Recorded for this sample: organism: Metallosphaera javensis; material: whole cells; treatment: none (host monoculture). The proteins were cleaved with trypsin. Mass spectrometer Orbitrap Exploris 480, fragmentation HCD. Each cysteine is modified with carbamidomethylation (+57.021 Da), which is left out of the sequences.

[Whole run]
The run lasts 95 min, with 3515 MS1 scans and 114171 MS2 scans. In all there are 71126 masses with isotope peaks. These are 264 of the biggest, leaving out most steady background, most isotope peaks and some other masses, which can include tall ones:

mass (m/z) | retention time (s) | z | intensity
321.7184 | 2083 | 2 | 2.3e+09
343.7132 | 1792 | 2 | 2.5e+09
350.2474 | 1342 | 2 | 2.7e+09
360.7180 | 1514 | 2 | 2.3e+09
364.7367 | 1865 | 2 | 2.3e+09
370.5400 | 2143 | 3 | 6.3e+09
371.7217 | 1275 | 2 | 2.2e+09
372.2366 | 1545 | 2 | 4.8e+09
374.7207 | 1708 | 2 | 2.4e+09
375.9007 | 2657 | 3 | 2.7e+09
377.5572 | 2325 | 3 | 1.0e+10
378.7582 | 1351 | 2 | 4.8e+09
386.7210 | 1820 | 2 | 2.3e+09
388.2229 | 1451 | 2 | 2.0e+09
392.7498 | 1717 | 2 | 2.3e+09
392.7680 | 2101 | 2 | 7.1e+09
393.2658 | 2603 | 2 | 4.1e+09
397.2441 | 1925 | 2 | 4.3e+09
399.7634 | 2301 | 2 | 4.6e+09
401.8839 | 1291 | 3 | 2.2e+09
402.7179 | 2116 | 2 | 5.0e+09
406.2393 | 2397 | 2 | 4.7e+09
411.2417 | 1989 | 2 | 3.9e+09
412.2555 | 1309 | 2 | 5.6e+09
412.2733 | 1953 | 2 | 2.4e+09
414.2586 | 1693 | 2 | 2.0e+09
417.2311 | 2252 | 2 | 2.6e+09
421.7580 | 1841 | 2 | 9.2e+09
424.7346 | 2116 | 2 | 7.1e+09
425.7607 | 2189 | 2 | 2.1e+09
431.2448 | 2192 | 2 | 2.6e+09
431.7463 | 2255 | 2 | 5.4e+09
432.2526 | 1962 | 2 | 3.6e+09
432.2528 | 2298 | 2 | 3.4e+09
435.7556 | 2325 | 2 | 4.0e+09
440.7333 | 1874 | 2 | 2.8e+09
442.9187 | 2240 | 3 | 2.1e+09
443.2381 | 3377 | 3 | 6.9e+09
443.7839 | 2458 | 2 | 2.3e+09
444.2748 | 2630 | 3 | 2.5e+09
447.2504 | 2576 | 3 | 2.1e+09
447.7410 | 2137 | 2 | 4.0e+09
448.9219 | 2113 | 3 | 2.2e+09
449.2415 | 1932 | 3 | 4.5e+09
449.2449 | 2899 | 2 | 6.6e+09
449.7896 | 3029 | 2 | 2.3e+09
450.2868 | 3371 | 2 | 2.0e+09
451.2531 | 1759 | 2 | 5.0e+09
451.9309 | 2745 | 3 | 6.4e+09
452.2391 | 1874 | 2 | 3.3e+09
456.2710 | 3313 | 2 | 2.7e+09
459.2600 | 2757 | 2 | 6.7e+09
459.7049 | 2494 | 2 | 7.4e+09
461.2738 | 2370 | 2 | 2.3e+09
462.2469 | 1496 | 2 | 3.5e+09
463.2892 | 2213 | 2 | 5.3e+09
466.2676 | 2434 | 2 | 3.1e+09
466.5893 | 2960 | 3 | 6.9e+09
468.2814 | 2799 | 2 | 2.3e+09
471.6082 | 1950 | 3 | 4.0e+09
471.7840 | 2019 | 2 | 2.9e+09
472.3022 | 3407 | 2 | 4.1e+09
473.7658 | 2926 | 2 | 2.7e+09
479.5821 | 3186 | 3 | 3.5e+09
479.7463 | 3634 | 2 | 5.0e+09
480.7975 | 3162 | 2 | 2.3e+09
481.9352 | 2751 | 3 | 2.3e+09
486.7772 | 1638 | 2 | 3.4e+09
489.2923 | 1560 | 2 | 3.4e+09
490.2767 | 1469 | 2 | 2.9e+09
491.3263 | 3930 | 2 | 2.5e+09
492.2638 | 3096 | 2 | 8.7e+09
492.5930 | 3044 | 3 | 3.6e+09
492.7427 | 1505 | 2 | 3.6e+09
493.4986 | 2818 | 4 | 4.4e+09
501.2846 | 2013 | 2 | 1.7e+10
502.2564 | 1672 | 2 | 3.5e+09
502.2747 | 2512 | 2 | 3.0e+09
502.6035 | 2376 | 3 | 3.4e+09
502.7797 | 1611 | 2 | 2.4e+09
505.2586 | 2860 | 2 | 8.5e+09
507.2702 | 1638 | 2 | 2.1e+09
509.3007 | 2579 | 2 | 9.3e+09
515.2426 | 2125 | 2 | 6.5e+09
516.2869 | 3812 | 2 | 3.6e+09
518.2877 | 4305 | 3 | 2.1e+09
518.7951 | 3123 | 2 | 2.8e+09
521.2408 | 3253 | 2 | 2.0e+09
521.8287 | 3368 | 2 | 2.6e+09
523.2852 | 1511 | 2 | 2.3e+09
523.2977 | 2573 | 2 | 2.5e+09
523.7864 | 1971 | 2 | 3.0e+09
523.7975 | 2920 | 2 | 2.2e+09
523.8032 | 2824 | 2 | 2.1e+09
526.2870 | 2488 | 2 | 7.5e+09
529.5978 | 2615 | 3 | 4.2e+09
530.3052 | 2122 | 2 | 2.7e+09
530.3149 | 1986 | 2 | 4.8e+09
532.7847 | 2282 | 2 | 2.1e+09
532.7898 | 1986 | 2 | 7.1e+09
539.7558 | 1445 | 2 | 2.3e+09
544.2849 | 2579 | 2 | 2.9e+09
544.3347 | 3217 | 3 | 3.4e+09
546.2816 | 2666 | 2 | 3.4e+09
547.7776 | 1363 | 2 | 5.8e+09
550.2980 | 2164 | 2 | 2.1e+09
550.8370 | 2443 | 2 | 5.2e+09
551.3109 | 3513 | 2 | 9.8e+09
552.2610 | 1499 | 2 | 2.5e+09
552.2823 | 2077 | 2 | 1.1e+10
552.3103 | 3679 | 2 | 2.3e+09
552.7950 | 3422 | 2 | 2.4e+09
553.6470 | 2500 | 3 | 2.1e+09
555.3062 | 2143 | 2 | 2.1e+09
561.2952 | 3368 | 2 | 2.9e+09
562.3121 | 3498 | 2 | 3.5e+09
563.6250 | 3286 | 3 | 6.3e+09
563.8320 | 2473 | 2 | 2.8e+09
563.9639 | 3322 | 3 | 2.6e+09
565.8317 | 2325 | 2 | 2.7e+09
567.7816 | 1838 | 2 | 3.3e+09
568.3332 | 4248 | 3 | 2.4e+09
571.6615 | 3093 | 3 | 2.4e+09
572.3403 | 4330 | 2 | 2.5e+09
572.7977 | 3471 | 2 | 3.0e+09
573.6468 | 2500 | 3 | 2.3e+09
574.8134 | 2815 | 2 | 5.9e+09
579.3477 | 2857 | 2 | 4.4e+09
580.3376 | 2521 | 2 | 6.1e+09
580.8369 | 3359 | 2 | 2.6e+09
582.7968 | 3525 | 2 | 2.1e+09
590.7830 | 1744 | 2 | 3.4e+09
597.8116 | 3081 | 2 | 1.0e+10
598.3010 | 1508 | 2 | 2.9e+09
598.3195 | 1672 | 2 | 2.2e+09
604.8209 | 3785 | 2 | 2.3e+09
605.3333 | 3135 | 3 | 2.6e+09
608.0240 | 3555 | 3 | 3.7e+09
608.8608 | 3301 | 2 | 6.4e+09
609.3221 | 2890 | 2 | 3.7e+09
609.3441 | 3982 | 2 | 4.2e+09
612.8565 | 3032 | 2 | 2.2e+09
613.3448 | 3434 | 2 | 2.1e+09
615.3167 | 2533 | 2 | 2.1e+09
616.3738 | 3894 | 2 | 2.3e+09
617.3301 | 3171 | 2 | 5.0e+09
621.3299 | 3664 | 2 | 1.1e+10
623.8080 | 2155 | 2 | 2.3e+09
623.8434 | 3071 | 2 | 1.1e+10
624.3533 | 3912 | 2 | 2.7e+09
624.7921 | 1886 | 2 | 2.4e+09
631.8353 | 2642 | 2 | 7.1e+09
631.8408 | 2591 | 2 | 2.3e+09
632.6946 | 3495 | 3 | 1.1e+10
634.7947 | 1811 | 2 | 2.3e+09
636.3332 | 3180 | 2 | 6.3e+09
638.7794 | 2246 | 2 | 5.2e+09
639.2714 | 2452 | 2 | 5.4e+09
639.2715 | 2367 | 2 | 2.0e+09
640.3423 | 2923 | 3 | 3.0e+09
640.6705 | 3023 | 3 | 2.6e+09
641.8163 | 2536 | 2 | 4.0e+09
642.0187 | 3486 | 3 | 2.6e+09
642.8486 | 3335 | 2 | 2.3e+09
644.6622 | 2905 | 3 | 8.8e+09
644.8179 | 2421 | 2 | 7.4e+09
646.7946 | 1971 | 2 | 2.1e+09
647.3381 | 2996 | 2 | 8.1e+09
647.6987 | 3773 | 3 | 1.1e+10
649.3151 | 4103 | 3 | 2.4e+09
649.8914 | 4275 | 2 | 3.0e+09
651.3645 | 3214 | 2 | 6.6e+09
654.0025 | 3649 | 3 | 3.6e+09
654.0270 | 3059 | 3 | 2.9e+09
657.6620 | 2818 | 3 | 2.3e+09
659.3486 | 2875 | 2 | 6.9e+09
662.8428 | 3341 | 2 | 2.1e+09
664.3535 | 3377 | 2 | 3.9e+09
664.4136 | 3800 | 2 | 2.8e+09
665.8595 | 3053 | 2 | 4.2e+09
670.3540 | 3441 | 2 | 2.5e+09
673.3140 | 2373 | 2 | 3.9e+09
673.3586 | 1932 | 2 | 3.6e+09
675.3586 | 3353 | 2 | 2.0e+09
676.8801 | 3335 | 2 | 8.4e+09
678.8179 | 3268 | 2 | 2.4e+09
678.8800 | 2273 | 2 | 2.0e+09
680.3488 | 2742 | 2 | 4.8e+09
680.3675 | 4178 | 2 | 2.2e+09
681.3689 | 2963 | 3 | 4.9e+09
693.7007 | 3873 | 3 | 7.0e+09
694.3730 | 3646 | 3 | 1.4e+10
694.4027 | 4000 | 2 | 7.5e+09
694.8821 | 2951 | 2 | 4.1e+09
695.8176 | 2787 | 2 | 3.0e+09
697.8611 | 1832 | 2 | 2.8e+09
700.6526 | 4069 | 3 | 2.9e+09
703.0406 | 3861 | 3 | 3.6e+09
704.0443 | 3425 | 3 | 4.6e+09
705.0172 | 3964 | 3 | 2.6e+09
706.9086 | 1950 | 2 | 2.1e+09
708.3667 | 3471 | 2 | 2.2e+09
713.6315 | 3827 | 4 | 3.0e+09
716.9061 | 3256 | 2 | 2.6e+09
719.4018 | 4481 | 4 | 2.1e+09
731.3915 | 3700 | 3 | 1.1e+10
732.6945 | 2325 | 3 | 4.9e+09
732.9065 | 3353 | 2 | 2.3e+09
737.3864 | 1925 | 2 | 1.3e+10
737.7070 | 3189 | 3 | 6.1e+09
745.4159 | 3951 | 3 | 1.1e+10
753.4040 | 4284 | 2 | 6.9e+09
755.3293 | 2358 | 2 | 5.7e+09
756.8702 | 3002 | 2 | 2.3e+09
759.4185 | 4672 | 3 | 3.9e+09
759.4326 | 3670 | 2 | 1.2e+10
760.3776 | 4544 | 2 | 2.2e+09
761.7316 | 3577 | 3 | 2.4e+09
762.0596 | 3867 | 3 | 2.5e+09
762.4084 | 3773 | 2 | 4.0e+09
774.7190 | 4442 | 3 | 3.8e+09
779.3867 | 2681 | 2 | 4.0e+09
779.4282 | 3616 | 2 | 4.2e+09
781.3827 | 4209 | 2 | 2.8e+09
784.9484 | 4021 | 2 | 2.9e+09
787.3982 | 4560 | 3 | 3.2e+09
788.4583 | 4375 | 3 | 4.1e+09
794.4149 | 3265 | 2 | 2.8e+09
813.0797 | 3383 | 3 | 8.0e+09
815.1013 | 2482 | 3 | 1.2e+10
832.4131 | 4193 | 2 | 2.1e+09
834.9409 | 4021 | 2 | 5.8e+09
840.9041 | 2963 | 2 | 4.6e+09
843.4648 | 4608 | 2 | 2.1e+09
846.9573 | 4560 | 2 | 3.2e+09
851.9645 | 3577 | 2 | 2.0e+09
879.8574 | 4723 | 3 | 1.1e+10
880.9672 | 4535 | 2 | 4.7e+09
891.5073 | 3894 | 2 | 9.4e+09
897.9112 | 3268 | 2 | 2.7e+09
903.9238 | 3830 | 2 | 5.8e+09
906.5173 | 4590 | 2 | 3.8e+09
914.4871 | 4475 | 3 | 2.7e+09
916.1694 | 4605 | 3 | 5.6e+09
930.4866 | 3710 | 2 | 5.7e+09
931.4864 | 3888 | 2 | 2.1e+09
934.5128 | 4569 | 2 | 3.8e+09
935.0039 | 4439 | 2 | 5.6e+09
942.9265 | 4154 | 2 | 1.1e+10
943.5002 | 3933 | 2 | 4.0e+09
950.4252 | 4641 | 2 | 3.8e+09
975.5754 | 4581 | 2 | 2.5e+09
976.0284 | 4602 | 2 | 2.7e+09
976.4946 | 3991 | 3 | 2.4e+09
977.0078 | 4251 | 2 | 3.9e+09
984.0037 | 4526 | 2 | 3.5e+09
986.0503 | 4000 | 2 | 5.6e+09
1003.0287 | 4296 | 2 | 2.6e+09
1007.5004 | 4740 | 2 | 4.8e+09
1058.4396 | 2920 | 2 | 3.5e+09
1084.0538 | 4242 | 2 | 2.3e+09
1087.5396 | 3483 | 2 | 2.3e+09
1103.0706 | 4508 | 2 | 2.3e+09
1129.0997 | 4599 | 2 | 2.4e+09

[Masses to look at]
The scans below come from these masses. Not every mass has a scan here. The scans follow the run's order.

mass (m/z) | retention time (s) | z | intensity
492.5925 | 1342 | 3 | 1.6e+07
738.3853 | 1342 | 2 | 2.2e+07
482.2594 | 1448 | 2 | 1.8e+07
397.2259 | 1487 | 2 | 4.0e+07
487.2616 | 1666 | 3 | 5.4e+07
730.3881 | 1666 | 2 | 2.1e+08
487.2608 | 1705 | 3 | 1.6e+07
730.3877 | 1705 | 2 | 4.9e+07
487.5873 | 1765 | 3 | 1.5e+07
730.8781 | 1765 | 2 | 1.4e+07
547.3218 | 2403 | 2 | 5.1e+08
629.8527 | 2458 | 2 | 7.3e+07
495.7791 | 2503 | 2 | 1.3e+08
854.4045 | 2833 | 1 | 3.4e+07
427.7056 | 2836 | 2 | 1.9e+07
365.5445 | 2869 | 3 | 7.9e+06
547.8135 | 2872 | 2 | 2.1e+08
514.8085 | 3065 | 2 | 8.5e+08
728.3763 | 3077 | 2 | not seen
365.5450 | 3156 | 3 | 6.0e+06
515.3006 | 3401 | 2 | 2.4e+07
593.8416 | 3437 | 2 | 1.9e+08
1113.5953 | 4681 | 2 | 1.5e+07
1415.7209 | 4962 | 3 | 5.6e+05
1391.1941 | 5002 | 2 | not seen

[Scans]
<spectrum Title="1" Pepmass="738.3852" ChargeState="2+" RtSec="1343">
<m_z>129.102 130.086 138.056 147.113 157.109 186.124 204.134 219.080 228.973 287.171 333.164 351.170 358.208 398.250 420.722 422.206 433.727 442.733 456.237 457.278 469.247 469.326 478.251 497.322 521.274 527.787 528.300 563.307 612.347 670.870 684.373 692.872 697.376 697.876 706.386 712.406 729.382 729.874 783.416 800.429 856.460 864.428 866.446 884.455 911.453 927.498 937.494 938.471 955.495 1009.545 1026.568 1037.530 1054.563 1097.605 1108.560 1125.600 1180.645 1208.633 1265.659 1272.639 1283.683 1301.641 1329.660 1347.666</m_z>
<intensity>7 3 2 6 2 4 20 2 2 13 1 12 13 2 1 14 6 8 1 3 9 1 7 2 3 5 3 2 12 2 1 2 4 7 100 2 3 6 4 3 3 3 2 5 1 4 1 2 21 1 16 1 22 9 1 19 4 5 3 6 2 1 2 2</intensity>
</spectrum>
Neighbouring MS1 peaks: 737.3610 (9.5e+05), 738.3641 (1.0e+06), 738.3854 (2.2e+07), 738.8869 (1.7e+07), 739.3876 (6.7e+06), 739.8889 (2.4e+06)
Labelled peaks:
y1 +K	147.113
y2 +G	204.134
y3 +M(ox)	351.170
y4 +A	422.206
y5 +V	521.274
y9	864.428
b3 +RIQ	398.250
b4 +V	497.322
b5 +D	612.347
b7 +GN	783.416
b8 +T	884.455
b8^2	442.733
b9 +A	955.495
b9^2	478.251
b10 +V	1054.563
b10^2	527.787
b11 +A	1125.600
b11^2	563.307
b12 +M(ox)	1272.639
b13 +G	1329.660
y1-H2O	129.102
y1-NH3	130.086
y2-H2O	186.124
y3-CH4SO	287.171
y4-CH4SO	358.208
y5-CH4SO	457.278
y9-CH4SO	800.429
y13-H2O	1301.641
b8-H2O	866.446
b8-H2O^2	433.727
b9-H2O	937.494
b9-NH3	938.471
b9-H2O^2	469.247
b10-NH3	1037.530
b12-CH4SO	1208.633
b13-CH4SO	1265.659
a4	469.326
a8	856.460
a9	927.498
a10	1026.568
a11	1097.605
precursor-CH4SO^2	706.386
precursor-H2O^2	729.382
precursor-NH3^2	729.874
int. AM(ox)	219.080
Interpretation: RIQVDGNTAVAM(ox)GK
Est. probability: 99%
Runners-up: nothing close

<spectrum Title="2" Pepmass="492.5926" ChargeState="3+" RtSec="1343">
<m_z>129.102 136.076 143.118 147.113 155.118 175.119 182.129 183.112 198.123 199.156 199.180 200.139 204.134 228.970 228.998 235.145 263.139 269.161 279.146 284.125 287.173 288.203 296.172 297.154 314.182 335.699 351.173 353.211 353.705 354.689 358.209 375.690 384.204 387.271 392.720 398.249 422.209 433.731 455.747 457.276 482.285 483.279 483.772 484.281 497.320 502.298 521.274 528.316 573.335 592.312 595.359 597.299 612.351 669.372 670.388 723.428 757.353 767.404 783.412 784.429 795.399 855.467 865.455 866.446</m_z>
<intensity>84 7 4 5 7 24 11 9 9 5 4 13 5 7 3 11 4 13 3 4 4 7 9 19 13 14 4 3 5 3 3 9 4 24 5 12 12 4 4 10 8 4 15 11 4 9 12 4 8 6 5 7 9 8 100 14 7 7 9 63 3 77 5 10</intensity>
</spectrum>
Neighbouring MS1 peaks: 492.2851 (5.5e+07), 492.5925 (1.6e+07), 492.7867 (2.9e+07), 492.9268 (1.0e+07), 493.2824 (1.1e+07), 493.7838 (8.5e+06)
The same neutral mass as scan 1, in a different charge state and at about the same time. The peaks in common include scan 1's b4, b5, b7, y1, y2, y3, y4 and y5.
Labelled peaks:
y1 +K	147.113
y2 +G	204.134
y3 +M(ox)	351.173
y4 +A	422.209
y5 +V	521.274
y6 +A	592.312
b3 +RIQ	398.249
b4 +V	497.320
b5 +D	612.351
b6 +G	669.372
b7 +N	783.412
y1-H2O	129.102
y3-CH4SO	287.173
y4-CH4SO	358.209
y5-CH4SO	457.276
y6-CH4SO	528.316
b8-H2O	866.446
b8-H2O^2	433.731
Interpretation: RIQVDGNTAVAM(ox)GK
Est. probability: 90%
Runners-up: nothing close

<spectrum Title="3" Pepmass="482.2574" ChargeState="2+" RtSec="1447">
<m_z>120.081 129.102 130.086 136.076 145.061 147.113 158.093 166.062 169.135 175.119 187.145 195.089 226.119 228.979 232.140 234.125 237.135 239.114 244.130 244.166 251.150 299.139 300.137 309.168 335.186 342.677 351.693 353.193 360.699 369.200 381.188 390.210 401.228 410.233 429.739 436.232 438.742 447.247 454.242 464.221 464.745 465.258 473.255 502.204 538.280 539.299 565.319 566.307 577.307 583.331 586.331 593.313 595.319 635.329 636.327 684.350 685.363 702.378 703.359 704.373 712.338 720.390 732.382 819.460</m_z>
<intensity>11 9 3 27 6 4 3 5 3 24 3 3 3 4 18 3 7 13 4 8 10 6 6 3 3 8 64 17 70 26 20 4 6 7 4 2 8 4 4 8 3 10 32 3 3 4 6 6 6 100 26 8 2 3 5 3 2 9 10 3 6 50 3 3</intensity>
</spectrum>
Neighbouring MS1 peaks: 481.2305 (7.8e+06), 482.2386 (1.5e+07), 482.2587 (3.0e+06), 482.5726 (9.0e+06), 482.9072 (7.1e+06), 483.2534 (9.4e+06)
Labelled peaks:
y1 +R	175.119
y2 +G	232.140
y3 +H	369.200
y5 +TL	583.331
y6 +H	720.390
y6^2	360.699
y7 +V	819.460
y7^2	410.233
y8^2 +G	438.742
b2 +SG	145.061
b3 +V	244.130
b4 +H	381.188
b6 +TL	595.319
b7 +H	732.382
y1-NH3	158.093
y4-NH3	465.258
y5-H2O	565.319
y5-NH3	566.307
y6-H2O	702.378
y6-NH3	703.359
y6-H2O^2	351.693
y7-H2O^2	401.228
y8-H2O^2	429.739
b3-H2O	226.119
b5-H2O	464.221
b6-H2O	577.307
a4	353.193
precursor-H2O^2	473.255
int. HG	195.089
int. VH	237.135
int. HT	239.114
int. LH	251.150
Interpretation: SGVHTLHGR
Est. probability: 99%
Runners-up: nothing close

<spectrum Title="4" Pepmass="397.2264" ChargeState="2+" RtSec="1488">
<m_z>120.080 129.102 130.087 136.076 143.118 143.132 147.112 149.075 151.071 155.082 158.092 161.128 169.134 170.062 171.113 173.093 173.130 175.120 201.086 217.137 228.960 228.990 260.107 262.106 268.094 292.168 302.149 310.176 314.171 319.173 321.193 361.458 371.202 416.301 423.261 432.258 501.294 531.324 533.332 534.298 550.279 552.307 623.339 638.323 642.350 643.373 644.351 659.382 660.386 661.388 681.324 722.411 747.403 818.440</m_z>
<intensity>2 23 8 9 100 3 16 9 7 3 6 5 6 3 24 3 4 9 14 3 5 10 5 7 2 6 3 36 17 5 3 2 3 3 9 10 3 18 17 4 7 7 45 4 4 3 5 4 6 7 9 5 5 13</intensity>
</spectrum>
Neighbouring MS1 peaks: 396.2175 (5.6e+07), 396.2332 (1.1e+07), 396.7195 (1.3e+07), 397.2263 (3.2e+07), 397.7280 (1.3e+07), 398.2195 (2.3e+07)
Labelled peaks:
y1 +K	147.112
y2 +Y	310.176
y3 +I	423.261
y4 +E	552.307
y5 +A	623.339
y6 +V	722.411
b2 +AV	171.113
y1-H2O	129.102
y1-NH3	130.087
y2-H2O	292.168
y4-H2O	534.298
a2	143.118
int. AE-CO	173.093
int. AE	201.086
int. AEI	314.171
Imm-Y	136.076
Interpretation: AVAEIYK
Est. probability: 99%
Runners-up: nothing close
Likely interfering peptide: LSGIASEDKIR [z=3] - y1 175.120, y3 416.301, y4 531.324, y6 747.403, y7 818.440

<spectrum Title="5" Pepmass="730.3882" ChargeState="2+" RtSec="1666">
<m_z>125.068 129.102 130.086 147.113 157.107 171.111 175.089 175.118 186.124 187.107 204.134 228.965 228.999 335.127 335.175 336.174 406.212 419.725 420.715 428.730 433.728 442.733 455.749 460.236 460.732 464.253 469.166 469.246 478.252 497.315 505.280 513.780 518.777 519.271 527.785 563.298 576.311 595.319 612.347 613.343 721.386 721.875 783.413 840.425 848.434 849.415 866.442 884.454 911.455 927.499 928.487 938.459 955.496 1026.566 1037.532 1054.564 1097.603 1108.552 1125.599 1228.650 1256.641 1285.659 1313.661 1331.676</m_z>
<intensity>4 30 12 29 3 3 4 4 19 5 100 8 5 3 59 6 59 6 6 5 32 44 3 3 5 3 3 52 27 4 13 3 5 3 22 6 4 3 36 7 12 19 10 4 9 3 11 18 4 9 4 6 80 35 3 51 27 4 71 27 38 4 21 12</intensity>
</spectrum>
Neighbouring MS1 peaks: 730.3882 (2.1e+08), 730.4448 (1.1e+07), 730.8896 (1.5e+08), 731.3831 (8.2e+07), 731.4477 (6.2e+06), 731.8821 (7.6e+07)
Compared with scan 1, this peptide measures about 15.99 Da lighter. Shared peaks include that scan's b8^2, b9, b9^2, b10, b10^2, b11, y1 and y2. Moved by the same mass: scan 1's b12 to 1256.641, b13 to 1313.661, y3 to 335.175, y4 to 406.212, y5 to 505.280.
Labelled peaks:
y1 +K	147.113
y2 +G	204.134
y3 +M	335.175
y4 +A	406.212
y5 +V	505.280
y9	848.434
b4	497.315
b5 +D	612.347
b7 +GN	783.413
b8 +T	884.454
b8^2	442.733
b9 +A	955.496
b9^2	478.252
b10 +V	1054.564
b10^2	527.785
b11 +A	1125.599
b12 +M	1256.641
b13 +G	1313.661
y1-H2O	129.102
y1-NH3	130.086
y2-H2O	186.124
y2-NH3	187.107
y13-H2O	1285.659
b5-NH3	595.319
b8-H2O	866.442
b8-H2O^2	433.728
b9-H2O^2	469.246
b10-NH3	1037.532
b10-H2O^2	518.777
b10-NH3^2	519.271
a9	927.499
a10	1026.566
a11	1097.603
a12	1228.650
precursor-H2O^2	721.386
precursor-NH3^2	721.875
int. AV	171.111
Interpretation: RIQVDGNTAVAMGK
Est. probability: 99%
Runners-up: nothing close

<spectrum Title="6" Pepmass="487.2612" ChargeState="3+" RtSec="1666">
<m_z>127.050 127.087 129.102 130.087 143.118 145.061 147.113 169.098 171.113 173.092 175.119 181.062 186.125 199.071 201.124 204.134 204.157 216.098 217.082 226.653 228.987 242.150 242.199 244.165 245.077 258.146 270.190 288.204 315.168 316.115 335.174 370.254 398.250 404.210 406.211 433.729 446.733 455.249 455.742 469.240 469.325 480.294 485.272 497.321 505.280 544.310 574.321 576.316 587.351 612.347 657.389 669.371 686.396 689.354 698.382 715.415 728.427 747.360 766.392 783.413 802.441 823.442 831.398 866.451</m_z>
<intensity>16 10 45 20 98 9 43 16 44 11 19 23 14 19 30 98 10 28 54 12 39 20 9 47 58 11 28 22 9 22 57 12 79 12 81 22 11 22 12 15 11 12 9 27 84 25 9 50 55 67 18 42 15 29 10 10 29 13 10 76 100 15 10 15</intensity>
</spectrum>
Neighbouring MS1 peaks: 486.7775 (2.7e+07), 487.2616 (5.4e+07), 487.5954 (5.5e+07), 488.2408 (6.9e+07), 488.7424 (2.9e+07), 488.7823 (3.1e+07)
The same neutral mass as scan 5, at another charge and at about the same time. Recurring here: that scan's b4, b5, b7, y1, y2, y3, y4 and y5.
Labelled peaks:
y1 +K	147.113
y2 +G	204.134
y3 +M	335.174
y4 +A	406.211
y5 +V	505.280
y6 +A	576.316
b2 +RI	270.190
b3 +Q	398.250
b4 +V	497.321
b5 +D	612.347
b6 +G	669.371
b7 +N	783.413
y1-H2O	129.102
y1-NH3	130.087
y2-H2O	186.125
y9-NH3	831.398
b2-NH3^2	127.087
b4-NH3	480.294
b7-NH3	766.392
b8-H2O	866.451
b8-H2O^2	433.729
b9-H2O^2	469.240
a2	242.199
a3	370.254
a4	469.325
int. TA	173.092
int. NT	216.098
int. IQ	242.150
Interpretation: RIQVDGNTAVAMGK
Est. probability: 99%
Runners-up: nothing close
Likely interfering peptide: AVSQVAELR [z=2] - b2 171.113, y1 175.119, b3 258.146, y2 288.204, b5 485.272, y5 587.351, y7 802.441

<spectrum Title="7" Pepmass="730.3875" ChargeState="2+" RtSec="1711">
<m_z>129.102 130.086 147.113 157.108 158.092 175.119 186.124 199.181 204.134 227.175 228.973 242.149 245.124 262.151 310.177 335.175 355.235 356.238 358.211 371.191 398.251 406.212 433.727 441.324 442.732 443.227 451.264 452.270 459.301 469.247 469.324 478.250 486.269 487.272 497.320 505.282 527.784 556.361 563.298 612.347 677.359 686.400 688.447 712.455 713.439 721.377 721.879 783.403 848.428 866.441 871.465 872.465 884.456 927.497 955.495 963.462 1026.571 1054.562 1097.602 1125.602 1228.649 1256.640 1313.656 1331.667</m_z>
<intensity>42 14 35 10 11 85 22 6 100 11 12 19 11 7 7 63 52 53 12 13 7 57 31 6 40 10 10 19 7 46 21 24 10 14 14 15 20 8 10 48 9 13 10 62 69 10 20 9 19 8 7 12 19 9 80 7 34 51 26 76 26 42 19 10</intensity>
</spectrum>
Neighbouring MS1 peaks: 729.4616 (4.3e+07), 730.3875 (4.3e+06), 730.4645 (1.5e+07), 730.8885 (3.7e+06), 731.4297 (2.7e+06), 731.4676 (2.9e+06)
The same neutral mass as scan 6, in a different charge state. Recurring here: scan 6's b4, b5, b7, y1, y2, y3, y4 and y5.
Labelled peaks:
y1 +K	147.113
y2 +G	204.134
y3 +M	335.175
y4 +A	406.212
y5 +V	505.282
y7 +TA	677.359
y9 +GN	848.428
y10 +D	963.462
b3 +RIQ	398.251
b4 +V	497.320
b5 +D	612.347
b7 +GN	783.403
b8 +T	884.456
b8^2	442.732
b9 +A	955.495
b9^2	478.250
b10 +V	1054.562
b10^2	527.784
b11 +A	1125.602
b11^2	563.298
b12 +M	1256.640
b13 +G	1313.656
y1-H2O	129.102
y1-NH3	130.086
y2-H2O	186.124
b8-H2O	866.441
b8-H2O^2	433.727
b9-H2O^2	469.247
a4	469.324
a9	927.497
a10	1026.571
a11	1097.602
a12	1228.649
precursor-H2O^2	721.377
precursor-NH3^2	721.879
int. IQ	242.149
Interpretation: RIQVDGNTAVAMGK
Est. probability: 99%
Runners-up: nothing close

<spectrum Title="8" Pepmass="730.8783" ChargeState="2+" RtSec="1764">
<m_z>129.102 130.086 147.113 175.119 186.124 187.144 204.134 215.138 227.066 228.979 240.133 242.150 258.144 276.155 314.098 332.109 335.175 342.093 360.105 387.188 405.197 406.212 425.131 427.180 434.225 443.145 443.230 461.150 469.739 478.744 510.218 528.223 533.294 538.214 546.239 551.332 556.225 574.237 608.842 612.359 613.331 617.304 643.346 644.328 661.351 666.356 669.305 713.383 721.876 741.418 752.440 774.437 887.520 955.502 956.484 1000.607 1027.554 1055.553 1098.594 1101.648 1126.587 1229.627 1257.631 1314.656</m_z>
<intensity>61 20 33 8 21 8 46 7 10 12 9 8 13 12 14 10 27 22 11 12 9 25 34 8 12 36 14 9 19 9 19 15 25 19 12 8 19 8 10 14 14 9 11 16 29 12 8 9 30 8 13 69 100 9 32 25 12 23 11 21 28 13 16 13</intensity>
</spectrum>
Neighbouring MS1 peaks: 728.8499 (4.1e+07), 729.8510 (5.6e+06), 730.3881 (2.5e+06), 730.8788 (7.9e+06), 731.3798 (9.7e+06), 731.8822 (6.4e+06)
Against scan 5, this peptide measures about 0.98 Da heavier. Recurring here: scan 5's y1, y2, y3 and y4. Shifted by that mass, divided by the ion's charge: that scan's b5 to 613.331, b8^2 to 443.230, b9 to 956.484, b9^2 to 478.744, b10 to 1055.553.
Labelled peaks:
y1 +K	147.113
y2 +G	204.134
y3 +M	335.175
y4 +A	406.212
b5	613.331
b8^2 +GNT	443.230
b9 +A	956.484
b9^2	478.744
b10 +V	1055.553
b11 +A	1126.587
b12 +M	1257.631
b13 +G	1314.656
y1-H2O	129.102
y1-NH3	130.086
y2-H2O	186.124
b8-H2O^2	434.225
b9-H2O^2	469.739
a10	1027.554
a11	1098.594
a12	1229.627
precursor-H2O^2	721.876
int. AVA	242.150
Interpretation: RIQ(deam)VDGNTAVAMGK
Est. probability: 95%
Runners-up: nothing close

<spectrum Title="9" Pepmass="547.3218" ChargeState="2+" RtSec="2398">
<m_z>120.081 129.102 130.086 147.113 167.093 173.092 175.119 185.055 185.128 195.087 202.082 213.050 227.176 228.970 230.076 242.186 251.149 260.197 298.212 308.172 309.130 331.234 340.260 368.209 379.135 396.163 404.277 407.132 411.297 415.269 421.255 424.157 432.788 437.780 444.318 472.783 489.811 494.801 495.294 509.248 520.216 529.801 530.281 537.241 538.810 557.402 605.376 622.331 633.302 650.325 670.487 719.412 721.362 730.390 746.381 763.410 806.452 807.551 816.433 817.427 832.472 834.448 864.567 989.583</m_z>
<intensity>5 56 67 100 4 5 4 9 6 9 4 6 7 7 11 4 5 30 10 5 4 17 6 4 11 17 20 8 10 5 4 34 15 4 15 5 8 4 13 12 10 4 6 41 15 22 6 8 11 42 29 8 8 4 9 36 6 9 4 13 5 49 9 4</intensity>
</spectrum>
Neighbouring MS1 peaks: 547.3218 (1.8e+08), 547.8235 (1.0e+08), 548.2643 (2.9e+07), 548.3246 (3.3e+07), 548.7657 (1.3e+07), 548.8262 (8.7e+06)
Labelled peaks:
y1 +K	147.113
y2 +I	260.197
y3 +A	331.234
y4 +L	444.318
y5 +L	557.402
y6 +L	670.487
y7 +H	807.551
y7^2	404.277
y8 +G	864.567
y8^2	432.788
y9^2 +N	489.811
b2 +DN	230.076
b4 +GH	424.157
b5 +L	537.241
b6 +L	650.325
b7 +L	763.410
b8 +A	834.448
y1-H2O	129.102
y1-NH3	130.086
y2-H2O	242.186
b2-NH3	213.050
b4-NH3	407.132
b5-NH3	520.216
b6-NH3	633.302
b7-NH3	746.381
b8-H2O	816.433
b8-NH3	817.427
a2	202.082
a4	396.163
a5	509.248
a6	622.331
a8	806.452
precursor-NH3^2	538.810
int. GH-CO	167.093
int. LA	185.128
int. GH	195.087
int. LL	227.176
int. HL	251.149
int. LLA	298.212
int. GHL	308.172
int. NGH	309.130
int. LLL	340.260
int. LLLA	411.297
int. GHLL	421.255
Interpretation: DNGHLLLAIK
Est. probability: 99%
Runners-up: nothing close

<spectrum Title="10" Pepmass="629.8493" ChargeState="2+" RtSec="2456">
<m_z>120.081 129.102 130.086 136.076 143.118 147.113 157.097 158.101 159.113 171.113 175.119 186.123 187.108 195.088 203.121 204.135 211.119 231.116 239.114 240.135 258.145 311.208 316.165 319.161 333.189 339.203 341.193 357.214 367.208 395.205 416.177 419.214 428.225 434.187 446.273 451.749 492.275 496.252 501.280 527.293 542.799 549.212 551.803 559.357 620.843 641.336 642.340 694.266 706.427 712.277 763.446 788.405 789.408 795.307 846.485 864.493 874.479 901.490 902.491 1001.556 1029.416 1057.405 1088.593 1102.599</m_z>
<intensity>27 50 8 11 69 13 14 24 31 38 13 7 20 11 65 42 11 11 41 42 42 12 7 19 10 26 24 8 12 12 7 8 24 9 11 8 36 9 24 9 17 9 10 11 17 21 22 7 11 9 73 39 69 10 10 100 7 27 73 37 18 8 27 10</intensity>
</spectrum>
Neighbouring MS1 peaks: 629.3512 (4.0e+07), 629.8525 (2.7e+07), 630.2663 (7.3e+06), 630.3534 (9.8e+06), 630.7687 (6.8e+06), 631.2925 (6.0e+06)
Labelled peaks:
y1 +R	175.119
y3 +TG	333.189
y4 +I	446.273
y5 +I	559.357
y6 +F	706.427
y7 +G	763.446
y8 +T	864.493
y9 +H	1001.556
y9^2	501.280
y10 +T	1102.599
y10^2	551.803
b2 +GV	157.097
b3 +T	258.145
b4 +H	395.205
b5 +T	496.252
b11^2	542.799
y3-NH3	316.165
y8-H2O	846.485
y9-H2O^2	492.275
b3-H2O	240.135
a2	129.102
a4	367.208
precursor-H2O^2	620.843
Imm-F	120.081
Interpretation: GVTHTGFIITGR
Est. probability: 99%
Runners-up: nothing close

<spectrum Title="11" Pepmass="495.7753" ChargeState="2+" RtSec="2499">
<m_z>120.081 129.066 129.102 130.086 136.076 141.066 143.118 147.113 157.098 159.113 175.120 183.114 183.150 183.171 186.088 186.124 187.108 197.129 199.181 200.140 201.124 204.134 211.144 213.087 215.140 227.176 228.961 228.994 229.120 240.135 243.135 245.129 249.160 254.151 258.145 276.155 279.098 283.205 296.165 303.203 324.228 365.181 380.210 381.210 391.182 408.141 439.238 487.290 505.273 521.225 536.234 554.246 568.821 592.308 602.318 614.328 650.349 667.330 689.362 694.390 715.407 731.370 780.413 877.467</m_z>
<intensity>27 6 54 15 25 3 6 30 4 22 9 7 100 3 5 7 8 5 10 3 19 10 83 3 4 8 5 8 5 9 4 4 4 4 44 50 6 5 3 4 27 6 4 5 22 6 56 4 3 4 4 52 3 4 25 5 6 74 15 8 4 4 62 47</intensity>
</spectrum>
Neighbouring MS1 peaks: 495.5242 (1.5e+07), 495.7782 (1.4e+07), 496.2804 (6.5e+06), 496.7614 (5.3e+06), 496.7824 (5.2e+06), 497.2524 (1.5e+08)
Labelled peaks:
y1 +K	147.113
y2 +E	276.155
y3 +D	391.182
y4 +Y	554.246
y5 +I	667.330
y6 +L	780.413
y7 +P	877.467
y7^2	439.238
b2 +IP	211.144
b3 +L	324.228
b6 +IYD	715.407
y1-H2O	129.102
y1-NH3	130.086
y2-H2O	258.145
y4-H2O	536.234
a2	183.150
int. LI-CO	199.181
int. LI	227.176
int. YD	279.098
int. YDE	408.141
int. PLIY	487.290
int. IYDE	521.225
int. PLIYD	602.318
Imm-Y	136.076
Interpretation: IPLIYDEK
Est. probability: 90%
Runners-up: nothing close

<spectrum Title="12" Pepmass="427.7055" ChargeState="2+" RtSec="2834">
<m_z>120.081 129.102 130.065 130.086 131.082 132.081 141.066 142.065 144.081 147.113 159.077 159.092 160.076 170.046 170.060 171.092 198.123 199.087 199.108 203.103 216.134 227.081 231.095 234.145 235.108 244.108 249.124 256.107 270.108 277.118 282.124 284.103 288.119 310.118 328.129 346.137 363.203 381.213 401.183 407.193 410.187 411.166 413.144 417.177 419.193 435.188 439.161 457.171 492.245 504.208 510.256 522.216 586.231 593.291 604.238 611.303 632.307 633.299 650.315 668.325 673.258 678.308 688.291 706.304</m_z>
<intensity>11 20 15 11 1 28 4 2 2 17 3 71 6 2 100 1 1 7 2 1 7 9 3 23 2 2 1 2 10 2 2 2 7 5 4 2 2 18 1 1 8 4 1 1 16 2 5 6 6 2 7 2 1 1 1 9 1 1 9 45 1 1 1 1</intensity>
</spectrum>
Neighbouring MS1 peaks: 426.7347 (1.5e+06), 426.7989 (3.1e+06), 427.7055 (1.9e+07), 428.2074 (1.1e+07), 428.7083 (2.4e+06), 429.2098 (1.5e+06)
Labelled peaks:
y1 +K	147.113
y2 +S	234.145
y3 +F	381.213
y4 +E	510.256
y5 +T	611.303
y6 +G	668.325
b2 +WG	244.108
y1-H2O	129.102
y1-NH3	130.086
y2-H2O	216.134
y3-H2O	363.203
y4-H2O	492.245
y5-H2O	593.291
y6-H2O	650.315
precursor-NH3^2	419.193
int. GT-CO	131.082
int. GT-H2O	141.066
int. GT	159.077
int. FS	235.108
int. EF-CO	249.124
int. GTE-H2O	270.108
int. EF	277.118
int. GTE	288.119
int. GTEF	435.188
Imm-F	120.081
Imm-W	159.092
Interpretation: WGTEFSK
Est. probability: 99%
Runners-up: nothing close

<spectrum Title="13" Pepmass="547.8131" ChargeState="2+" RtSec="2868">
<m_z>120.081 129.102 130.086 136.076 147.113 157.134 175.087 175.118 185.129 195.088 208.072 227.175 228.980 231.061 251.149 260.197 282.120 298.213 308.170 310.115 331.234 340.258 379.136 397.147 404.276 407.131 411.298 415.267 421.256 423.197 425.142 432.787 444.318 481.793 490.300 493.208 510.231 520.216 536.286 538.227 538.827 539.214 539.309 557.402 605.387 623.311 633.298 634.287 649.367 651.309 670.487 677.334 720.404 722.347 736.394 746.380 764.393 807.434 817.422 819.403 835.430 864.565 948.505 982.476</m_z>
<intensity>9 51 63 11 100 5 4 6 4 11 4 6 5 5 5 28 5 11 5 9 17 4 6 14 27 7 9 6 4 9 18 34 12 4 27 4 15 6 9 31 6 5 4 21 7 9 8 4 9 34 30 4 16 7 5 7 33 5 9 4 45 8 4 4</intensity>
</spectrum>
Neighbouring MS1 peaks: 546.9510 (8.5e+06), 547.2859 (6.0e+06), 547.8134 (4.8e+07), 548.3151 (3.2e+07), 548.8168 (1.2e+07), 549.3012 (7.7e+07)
Relative to scan 9, the neutral mass is about 0.98 Da heavier. Shared peaks include scan 9's y2, y3, y4, y5, y6, y7^2, y8 and y8^2. Shifted by that mass: scan 9's b2 to 231.061, b4 to 425.142, b5 to 538.227, b6 to 651.309, b7 to 764.393.
Labelled peaks:
y1 +K	147.113
y2 +I	260.197
y3 +A	331.234
y4 +L	444.318
y5 +L	557.402
y6 +L	670.487
y7^2 +H	404.276
y8 +G	864.565
y8^2	432.787
y9^2 +N(deam)	490.300
b2 +DN(deam)	231.061
b4 +GH	425.142
b5 +L	538.227
b6 +L	651.309
b7 +L	764.393
b8 +A	835.430
y1-H2O	129.102
y1-NH3	130.086
b4-H2O	407.131
b5-H2O	520.216
b6-H2O	633.298
b6-NH3	634.287
b7-H2O	746.380
b8-H2O	817.422
a4	397.147
a5	510.231
a6	623.311
a7	736.394
a8	807.434
int. LA-CO	157.134
int. LA	185.129
int. GH	195.088
int. LL	227.175
int. HL	251.149
int. LLA	298.213
int. GHL	308.170
int. N(deam)GH	310.115
int. LLL	340.258
int. LLLA	411.298
int. GHLL	421.256
int. N(deam)GHL	423.197
Interpretation: DN(deam)GHLLLAIK
Est. probability: 99%
Runners-up: nothing close

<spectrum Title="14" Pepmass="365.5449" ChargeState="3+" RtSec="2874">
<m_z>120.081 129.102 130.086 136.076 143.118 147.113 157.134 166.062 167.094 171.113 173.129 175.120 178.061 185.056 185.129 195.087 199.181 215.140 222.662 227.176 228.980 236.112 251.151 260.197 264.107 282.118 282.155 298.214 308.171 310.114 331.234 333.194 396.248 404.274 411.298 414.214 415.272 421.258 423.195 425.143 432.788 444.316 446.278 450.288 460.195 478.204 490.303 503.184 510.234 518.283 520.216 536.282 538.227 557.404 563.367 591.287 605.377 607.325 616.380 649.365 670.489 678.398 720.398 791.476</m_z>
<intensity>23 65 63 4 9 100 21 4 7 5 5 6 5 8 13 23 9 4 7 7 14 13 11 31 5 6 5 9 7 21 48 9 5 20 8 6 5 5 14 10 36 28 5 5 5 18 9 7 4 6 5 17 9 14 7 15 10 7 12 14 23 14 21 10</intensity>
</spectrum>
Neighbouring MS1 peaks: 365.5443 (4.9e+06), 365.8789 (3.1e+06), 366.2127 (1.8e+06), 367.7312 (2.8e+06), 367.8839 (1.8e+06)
Same neutral mass as scan 13, in a different charge state and at about the same time. The peaks in common include that scan's y2, y3, y4, y5, y6, y7^2, y8^2 and y9^2.
Labelled peaks:
y1 +K	147.113
y2 +I	260.197
y3 +A	331.234
y4 +L	444.316
y4^2	222.662
y5 +L	557.404
y6 +L	670.489
y7^2 +H	404.274
y8^2 +G	432.788
y9^2 +N(deam)	490.303
b4	425.143
b5 +L	538.227
y1-H2O	129.102
y1-NH3	130.086
b5-H2O	520.216
a5	510.234
int. LA-CO	157.134
int. GH-CO	167.094
int. LA	185.129
int. GH	195.087
int. LL-CO	199.181
int. LL	227.176
int. HL	251.151
int. LLA	298.214
int. GHL	308.171
int. N(deam)GH	310.114
int. LLLA	411.298
int. GHLL	421.258
Interpretation: DN(deam)GHLLLAIK
Est. probability: 99%
Runners-up: nothing close

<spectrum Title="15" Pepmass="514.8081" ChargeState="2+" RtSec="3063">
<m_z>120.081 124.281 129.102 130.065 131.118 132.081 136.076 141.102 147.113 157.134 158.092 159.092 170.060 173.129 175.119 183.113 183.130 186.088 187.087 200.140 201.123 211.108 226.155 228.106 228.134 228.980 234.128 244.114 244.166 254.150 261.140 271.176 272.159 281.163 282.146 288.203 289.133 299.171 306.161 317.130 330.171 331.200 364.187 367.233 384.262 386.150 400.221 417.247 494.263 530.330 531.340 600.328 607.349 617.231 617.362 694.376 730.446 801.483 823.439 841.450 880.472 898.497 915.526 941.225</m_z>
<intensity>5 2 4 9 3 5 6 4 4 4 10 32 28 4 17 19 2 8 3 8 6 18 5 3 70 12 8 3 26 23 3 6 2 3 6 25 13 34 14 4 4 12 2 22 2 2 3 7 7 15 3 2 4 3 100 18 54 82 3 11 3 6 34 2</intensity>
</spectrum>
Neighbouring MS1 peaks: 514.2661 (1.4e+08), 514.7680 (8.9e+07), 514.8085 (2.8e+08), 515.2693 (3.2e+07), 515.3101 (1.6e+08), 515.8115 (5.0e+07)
Labelled peaks:
y1 +R	175.119
y2 +L	288.203
y3 +E	417.247
y4 +L	530.330
y5 +S	617.362
y6 +L	730.446
y7 +A	801.483
y8 +N	915.526
b2 +LN	228.134
b3 +A	299.171
y1-NH3	158.092
y3-NH3	400.221
y8-NH3	898.497
b2-NH3	211.108
b3-H2O	281.163
b3-NH3	282.146
a2	200.140
a3	271.176
int. LS-CO	173.129
int. LS-H2O	183.113
int. NA	186.088
int. LS	201.123
int. ALS-H2O	254.150
int. ALS	272.159
Interpretation: LNALSLELR
Est. probability: 99%
Runners-up: nothing close
Likely interfering peptide: WFSIYSPK [z=2] - y1 147.113, y2 244.166, y3 331.200, y4 494.263, y5 607.349, y6 694.376, y7 841.450

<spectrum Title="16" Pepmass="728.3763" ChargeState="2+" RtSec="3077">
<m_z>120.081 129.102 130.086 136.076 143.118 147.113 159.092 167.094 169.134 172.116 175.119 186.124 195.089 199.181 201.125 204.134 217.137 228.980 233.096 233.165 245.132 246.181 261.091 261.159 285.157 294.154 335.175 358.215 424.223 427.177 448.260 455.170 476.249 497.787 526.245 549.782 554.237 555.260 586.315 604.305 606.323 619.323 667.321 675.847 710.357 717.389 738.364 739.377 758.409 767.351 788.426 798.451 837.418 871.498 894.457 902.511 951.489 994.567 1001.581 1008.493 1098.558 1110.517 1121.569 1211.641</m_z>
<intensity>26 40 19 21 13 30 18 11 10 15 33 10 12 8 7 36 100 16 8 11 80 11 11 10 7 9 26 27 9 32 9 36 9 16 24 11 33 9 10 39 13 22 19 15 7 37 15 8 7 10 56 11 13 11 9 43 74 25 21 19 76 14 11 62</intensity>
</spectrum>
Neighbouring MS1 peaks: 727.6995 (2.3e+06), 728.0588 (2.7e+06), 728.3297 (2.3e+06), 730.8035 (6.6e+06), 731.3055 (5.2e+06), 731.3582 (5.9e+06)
Labelled peaks:
y1 +K	147.113
y2 +G	204.134
y3 +M	335.175
y4 +L	448.260
y6 +GN	619.323
y9 +IAV	902.511
y10 +V	1001.581
b2 +ME	261.091
b4 +GH	455.170
b5 +V	554.237
b6 +I	667.321
b7 +A	738.364
b8 +V	837.418
b9 +G	894.457
b10 +N	1008.493
b11 +L	1121.569
y1-H2O	129.102
y1-NH3	130.086
y2-H2O	186.124
a2	233.096
a4	427.177
a5	526.245
int. GNL	285.157
int. GHV	294.154
Interpretation: MEGHVIAVGNLMGK
Est. probability: 99%
Runners-up: nothing close

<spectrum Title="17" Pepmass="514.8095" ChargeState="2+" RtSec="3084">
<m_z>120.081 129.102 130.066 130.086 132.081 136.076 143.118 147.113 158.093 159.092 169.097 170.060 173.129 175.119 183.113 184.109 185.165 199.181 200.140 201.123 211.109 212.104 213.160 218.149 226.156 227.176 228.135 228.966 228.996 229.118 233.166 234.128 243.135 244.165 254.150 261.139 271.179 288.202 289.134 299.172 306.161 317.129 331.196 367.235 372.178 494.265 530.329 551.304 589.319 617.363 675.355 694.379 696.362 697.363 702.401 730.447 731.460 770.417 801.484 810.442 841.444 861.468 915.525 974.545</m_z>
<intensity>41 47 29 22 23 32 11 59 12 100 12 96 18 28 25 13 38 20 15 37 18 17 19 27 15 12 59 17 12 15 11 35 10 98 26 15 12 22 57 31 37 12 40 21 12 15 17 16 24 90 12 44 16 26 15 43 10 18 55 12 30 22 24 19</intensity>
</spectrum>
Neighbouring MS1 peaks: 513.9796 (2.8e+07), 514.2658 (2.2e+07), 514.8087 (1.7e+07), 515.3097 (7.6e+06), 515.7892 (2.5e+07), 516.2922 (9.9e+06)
Same precursor as scan 15 and at about the same time. Shared peaks include scan 15's b3, y1, y2, y4, y5, y6, y7 and y8.
Labelled peaks:
y1 +R	175.119
y2 +L	288.202
y4 +LE	530.329
y5 +S	617.363
y6 +L	730.447
y7 +A	801.484
y8 +N	915.525
b2 +LN	228.135
b3 +A	299.172
y1-NH3	158.093
b2-NH3	211.109
a2	200.140
a3	271.179
Interpretation: LNALSLELR
Est. probability: 99%
Runners-up: nothing close
Likely interfering peptide: WFSIYSPK [z=2] - y1 147.113, y2 244.165, y3 331.196, y4 494.265, y6 694.379, y7 841.444

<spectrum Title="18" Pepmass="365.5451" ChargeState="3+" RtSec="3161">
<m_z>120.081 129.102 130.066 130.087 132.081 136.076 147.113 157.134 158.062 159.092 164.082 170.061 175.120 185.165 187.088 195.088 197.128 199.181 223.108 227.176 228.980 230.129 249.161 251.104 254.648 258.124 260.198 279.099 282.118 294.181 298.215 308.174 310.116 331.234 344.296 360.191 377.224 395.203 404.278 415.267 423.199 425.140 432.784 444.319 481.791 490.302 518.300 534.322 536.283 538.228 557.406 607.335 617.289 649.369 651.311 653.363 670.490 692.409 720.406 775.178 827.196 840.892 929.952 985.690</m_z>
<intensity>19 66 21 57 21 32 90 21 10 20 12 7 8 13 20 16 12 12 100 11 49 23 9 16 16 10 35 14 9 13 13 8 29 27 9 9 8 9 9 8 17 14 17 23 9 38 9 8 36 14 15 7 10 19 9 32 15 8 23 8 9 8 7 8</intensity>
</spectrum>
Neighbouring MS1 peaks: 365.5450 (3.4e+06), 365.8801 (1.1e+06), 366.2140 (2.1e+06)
The same precursor as scan 14, but 5 min later. Shared peaks include that scan's y2, y3, y4, y5, y6, y7^2, y8^2 and y9^2.
Labelled peaks:
y1 +K	147.113
y2 +I	260.198
y3 +A	331.234
y4 +L	444.319
y5 +L	557.406
y6 +L	670.490
y7^2 +H	404.278
y8^2 +G	432.784
y9^2 +N(deam)	490.302
b4	425.140
b5 +L	538.228
b6 +L	651.311
y1-H2O	129.102
y1-NH3	130.087
y9-NH3^2	481.791
int. LLA	298.215
int. GHL	308.174
int. N(deam)GH	310.116
int. N(deam)GHL	423.199
Interpretation: DN(deam)GHLLLAIK
Est. probability: 99%
Runners-up: nothing close

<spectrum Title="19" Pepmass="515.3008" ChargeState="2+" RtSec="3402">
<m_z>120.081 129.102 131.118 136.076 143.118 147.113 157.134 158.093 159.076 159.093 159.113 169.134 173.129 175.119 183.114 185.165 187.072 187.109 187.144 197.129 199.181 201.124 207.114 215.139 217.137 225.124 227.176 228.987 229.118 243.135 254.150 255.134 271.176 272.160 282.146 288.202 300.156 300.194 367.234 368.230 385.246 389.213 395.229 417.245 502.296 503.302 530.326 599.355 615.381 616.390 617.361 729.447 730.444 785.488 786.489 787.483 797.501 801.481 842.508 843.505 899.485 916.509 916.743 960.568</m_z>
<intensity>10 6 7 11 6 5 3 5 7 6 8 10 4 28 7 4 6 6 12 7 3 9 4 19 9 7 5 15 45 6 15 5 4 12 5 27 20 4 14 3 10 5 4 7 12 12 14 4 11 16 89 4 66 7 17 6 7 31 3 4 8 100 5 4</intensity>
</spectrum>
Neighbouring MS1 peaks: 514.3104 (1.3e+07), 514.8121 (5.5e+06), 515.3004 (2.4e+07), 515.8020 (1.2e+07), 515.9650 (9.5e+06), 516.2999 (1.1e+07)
Compared with scan 17, this peptide measures about 0.98 Da heavier. The peaks in common include that scan's y1, y2, y4, y5, y6 and y7. Shifted by that mass: scan 17's b2 to 229.118, b3 to 300.156, y8 to 916.509.
Labelled peaks:
y1 +R	175.119
y2 +L	288.202
y3 +E	417.245
y4 +L	530.326
y5 +S	617.361
y6 +L	730.444
y7 +A	801.481
y8 +N(deam)	916.509
b2 +LN(deam)	229.118
b3 +A	300.156
y1-NH3	158.093
y2-NH3	271.176
y5-H2O	599.355
y8-NH3	899.485
b3-H2O	282.146
b4-H2O	395.229
a2	201.124
a3	272.160
int. N(deam)A-CO	159.076
int. N(deam)A	187.072
int. LE-CO	215.139
int. LE-H2O	225.124
int. LE	243.135
int. ALSL	385.246
Interpretation: LN(deam)ALSLELR
Est. probability: 99%
Runners-up: nothing close

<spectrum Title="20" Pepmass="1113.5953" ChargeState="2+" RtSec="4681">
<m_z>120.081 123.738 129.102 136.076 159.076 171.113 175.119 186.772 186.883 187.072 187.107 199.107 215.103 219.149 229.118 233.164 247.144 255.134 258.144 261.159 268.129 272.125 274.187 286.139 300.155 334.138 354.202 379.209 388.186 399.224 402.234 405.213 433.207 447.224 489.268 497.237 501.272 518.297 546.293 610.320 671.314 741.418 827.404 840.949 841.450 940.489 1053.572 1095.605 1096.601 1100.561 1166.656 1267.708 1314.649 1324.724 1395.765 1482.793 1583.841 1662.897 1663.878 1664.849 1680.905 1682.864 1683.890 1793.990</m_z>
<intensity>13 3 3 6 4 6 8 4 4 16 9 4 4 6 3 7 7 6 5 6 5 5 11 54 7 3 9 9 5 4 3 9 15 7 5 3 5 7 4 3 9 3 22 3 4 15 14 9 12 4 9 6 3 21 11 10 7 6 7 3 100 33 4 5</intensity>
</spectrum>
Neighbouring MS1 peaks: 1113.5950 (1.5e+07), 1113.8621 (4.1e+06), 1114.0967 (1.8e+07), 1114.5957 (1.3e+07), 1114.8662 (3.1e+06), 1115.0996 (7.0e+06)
Labelled peaks:
y1 +R	175.119
y3 +GF	379.209
y5 +YE	671.314
y7 +GV	827.404
y8 +L	940.489
y9 +L	1053.572
y10 +L	1166.656
y11 +T	1267.708
y12 +G	1324.724
y13 +A	1395.765
y14 +S	1482.793
y15 +T	1583.841
y16 +P	1680.905
y16^2	840.949
y17 +L	1793.990
b2 +GE	187.072
b3 +V	286.139
b4 +F	433.207
b5 +L	546.293
y16-H2O	1662.897
y16-NH3	1663.878
b3-H2O	268.129
a2	159.076
a3	258.144
a4	405.213
a5	518.297
int. LG	171.113
int. PT	199.107
int. VF-CO	219.149
int. EV	229.118
int. FL-CO	233.164
int. VF	247.144
int. FL	261.159
int. EGF	334.138
int. LPTS	399.224
int. EVFL	489.268
Imm-F	120.081
Imm-Y	136.076
y16^2+i	841.450
Interpretation: GEVFLPTSAGTLLLGVYEGFR
Est. probability: 99%
Runners-up: nothing close

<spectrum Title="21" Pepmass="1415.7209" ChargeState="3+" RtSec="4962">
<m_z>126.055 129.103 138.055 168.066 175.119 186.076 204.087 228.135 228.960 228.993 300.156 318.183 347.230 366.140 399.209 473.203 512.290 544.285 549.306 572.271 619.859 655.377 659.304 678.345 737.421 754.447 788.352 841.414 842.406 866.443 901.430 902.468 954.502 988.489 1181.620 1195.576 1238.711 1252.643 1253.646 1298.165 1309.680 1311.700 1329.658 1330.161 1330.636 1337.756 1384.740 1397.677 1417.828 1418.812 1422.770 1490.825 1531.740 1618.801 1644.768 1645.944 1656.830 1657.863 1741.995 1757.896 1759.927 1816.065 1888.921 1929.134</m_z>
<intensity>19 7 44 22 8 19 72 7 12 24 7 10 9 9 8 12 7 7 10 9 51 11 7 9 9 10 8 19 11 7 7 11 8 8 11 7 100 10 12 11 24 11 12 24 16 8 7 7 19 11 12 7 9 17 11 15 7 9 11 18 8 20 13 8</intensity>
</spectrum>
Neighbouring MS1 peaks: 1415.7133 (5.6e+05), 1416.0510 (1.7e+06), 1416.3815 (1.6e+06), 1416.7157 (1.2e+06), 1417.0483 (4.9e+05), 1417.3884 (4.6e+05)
Labelled peaks:
y3 +SLK	347.230
y5 +AM	549.306
y6 +E	678.345
y7 +Y	841.414
y8 +I	954.502
y10 +NL	1181.620
y11 +A	1252.643
y12 +G	1309.680
y13 +L	1422.770
y15 +SM(ox)	1656.830
y16 +T	1757.896
y24^2	1329.658
b6	655.377
b7 +V	754.447
y1-H2O	129.103
b7-NH3	737.421
y11+i	1253.646
y24^2+i	1330.161
Interpretation: SLNLNLVGFDVVEVSPPYDVSEITSM(ox)LGANLIYEAMSLK isolated at M+1
Est. probability: 90%
Runners-up: nothing close

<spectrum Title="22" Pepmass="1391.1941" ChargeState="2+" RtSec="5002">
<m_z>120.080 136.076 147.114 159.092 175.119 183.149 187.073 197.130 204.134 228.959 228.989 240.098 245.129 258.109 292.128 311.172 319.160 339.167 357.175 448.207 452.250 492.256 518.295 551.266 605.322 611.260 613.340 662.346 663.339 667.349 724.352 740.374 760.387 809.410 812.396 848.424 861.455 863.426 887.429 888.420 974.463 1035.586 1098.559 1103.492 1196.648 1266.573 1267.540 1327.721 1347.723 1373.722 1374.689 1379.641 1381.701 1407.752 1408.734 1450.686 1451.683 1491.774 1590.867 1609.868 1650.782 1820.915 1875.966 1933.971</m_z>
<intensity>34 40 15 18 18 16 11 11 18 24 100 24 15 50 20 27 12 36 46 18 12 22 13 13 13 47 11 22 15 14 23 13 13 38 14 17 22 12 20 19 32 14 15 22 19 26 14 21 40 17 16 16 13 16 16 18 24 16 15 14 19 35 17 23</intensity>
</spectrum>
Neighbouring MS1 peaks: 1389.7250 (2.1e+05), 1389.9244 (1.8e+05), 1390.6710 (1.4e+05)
Labelled peaks: nothing assigned
Interpretation: unidentified

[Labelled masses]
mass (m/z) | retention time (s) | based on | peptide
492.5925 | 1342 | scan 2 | RIQVDGNTAVAM(ox)GK
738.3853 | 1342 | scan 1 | RIQVDGNTAVAM(ox)GK
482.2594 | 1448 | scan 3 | SGVHTLHGR
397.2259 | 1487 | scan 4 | AVAEIYK
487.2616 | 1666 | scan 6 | RIQVDGNTAVAMGK
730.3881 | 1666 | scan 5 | RIQVDGNTAVAMGK
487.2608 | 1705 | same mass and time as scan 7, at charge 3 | RIQVDGNTAVAMGK
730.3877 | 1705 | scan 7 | RIQVDGNTAVAMGK
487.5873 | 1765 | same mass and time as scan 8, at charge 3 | RIQ(deam)VDGNTAVAMGK
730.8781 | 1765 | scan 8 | RIQ(deam)VDGNTAVAMGK
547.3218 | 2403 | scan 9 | DNGHLLLAIK
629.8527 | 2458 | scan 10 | GVTHTGFIITGR
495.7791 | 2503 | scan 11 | IPLIYDEK
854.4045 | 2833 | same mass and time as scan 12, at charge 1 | WGTEFSK
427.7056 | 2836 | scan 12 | WGTEFSK
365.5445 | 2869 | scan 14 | DN(deam)GHLLLAIK
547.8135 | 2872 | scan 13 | DN(deam)GHLLLAIK
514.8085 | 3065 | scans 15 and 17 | LNALSLELR
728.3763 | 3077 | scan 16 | MEGHVIAVGNLMGK
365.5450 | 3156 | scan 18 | DN(deam)GHLLLAIK
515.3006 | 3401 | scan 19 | LN(deam)ALSLELR
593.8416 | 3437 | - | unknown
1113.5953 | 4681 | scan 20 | GEVFLPTSAGTLLLGVYEGFR
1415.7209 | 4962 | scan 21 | SLNLNLVGFDVVEVSPPYDVSEITSM(ox)LGANLIYEAMSLK isolated at M+1
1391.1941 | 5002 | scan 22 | unknown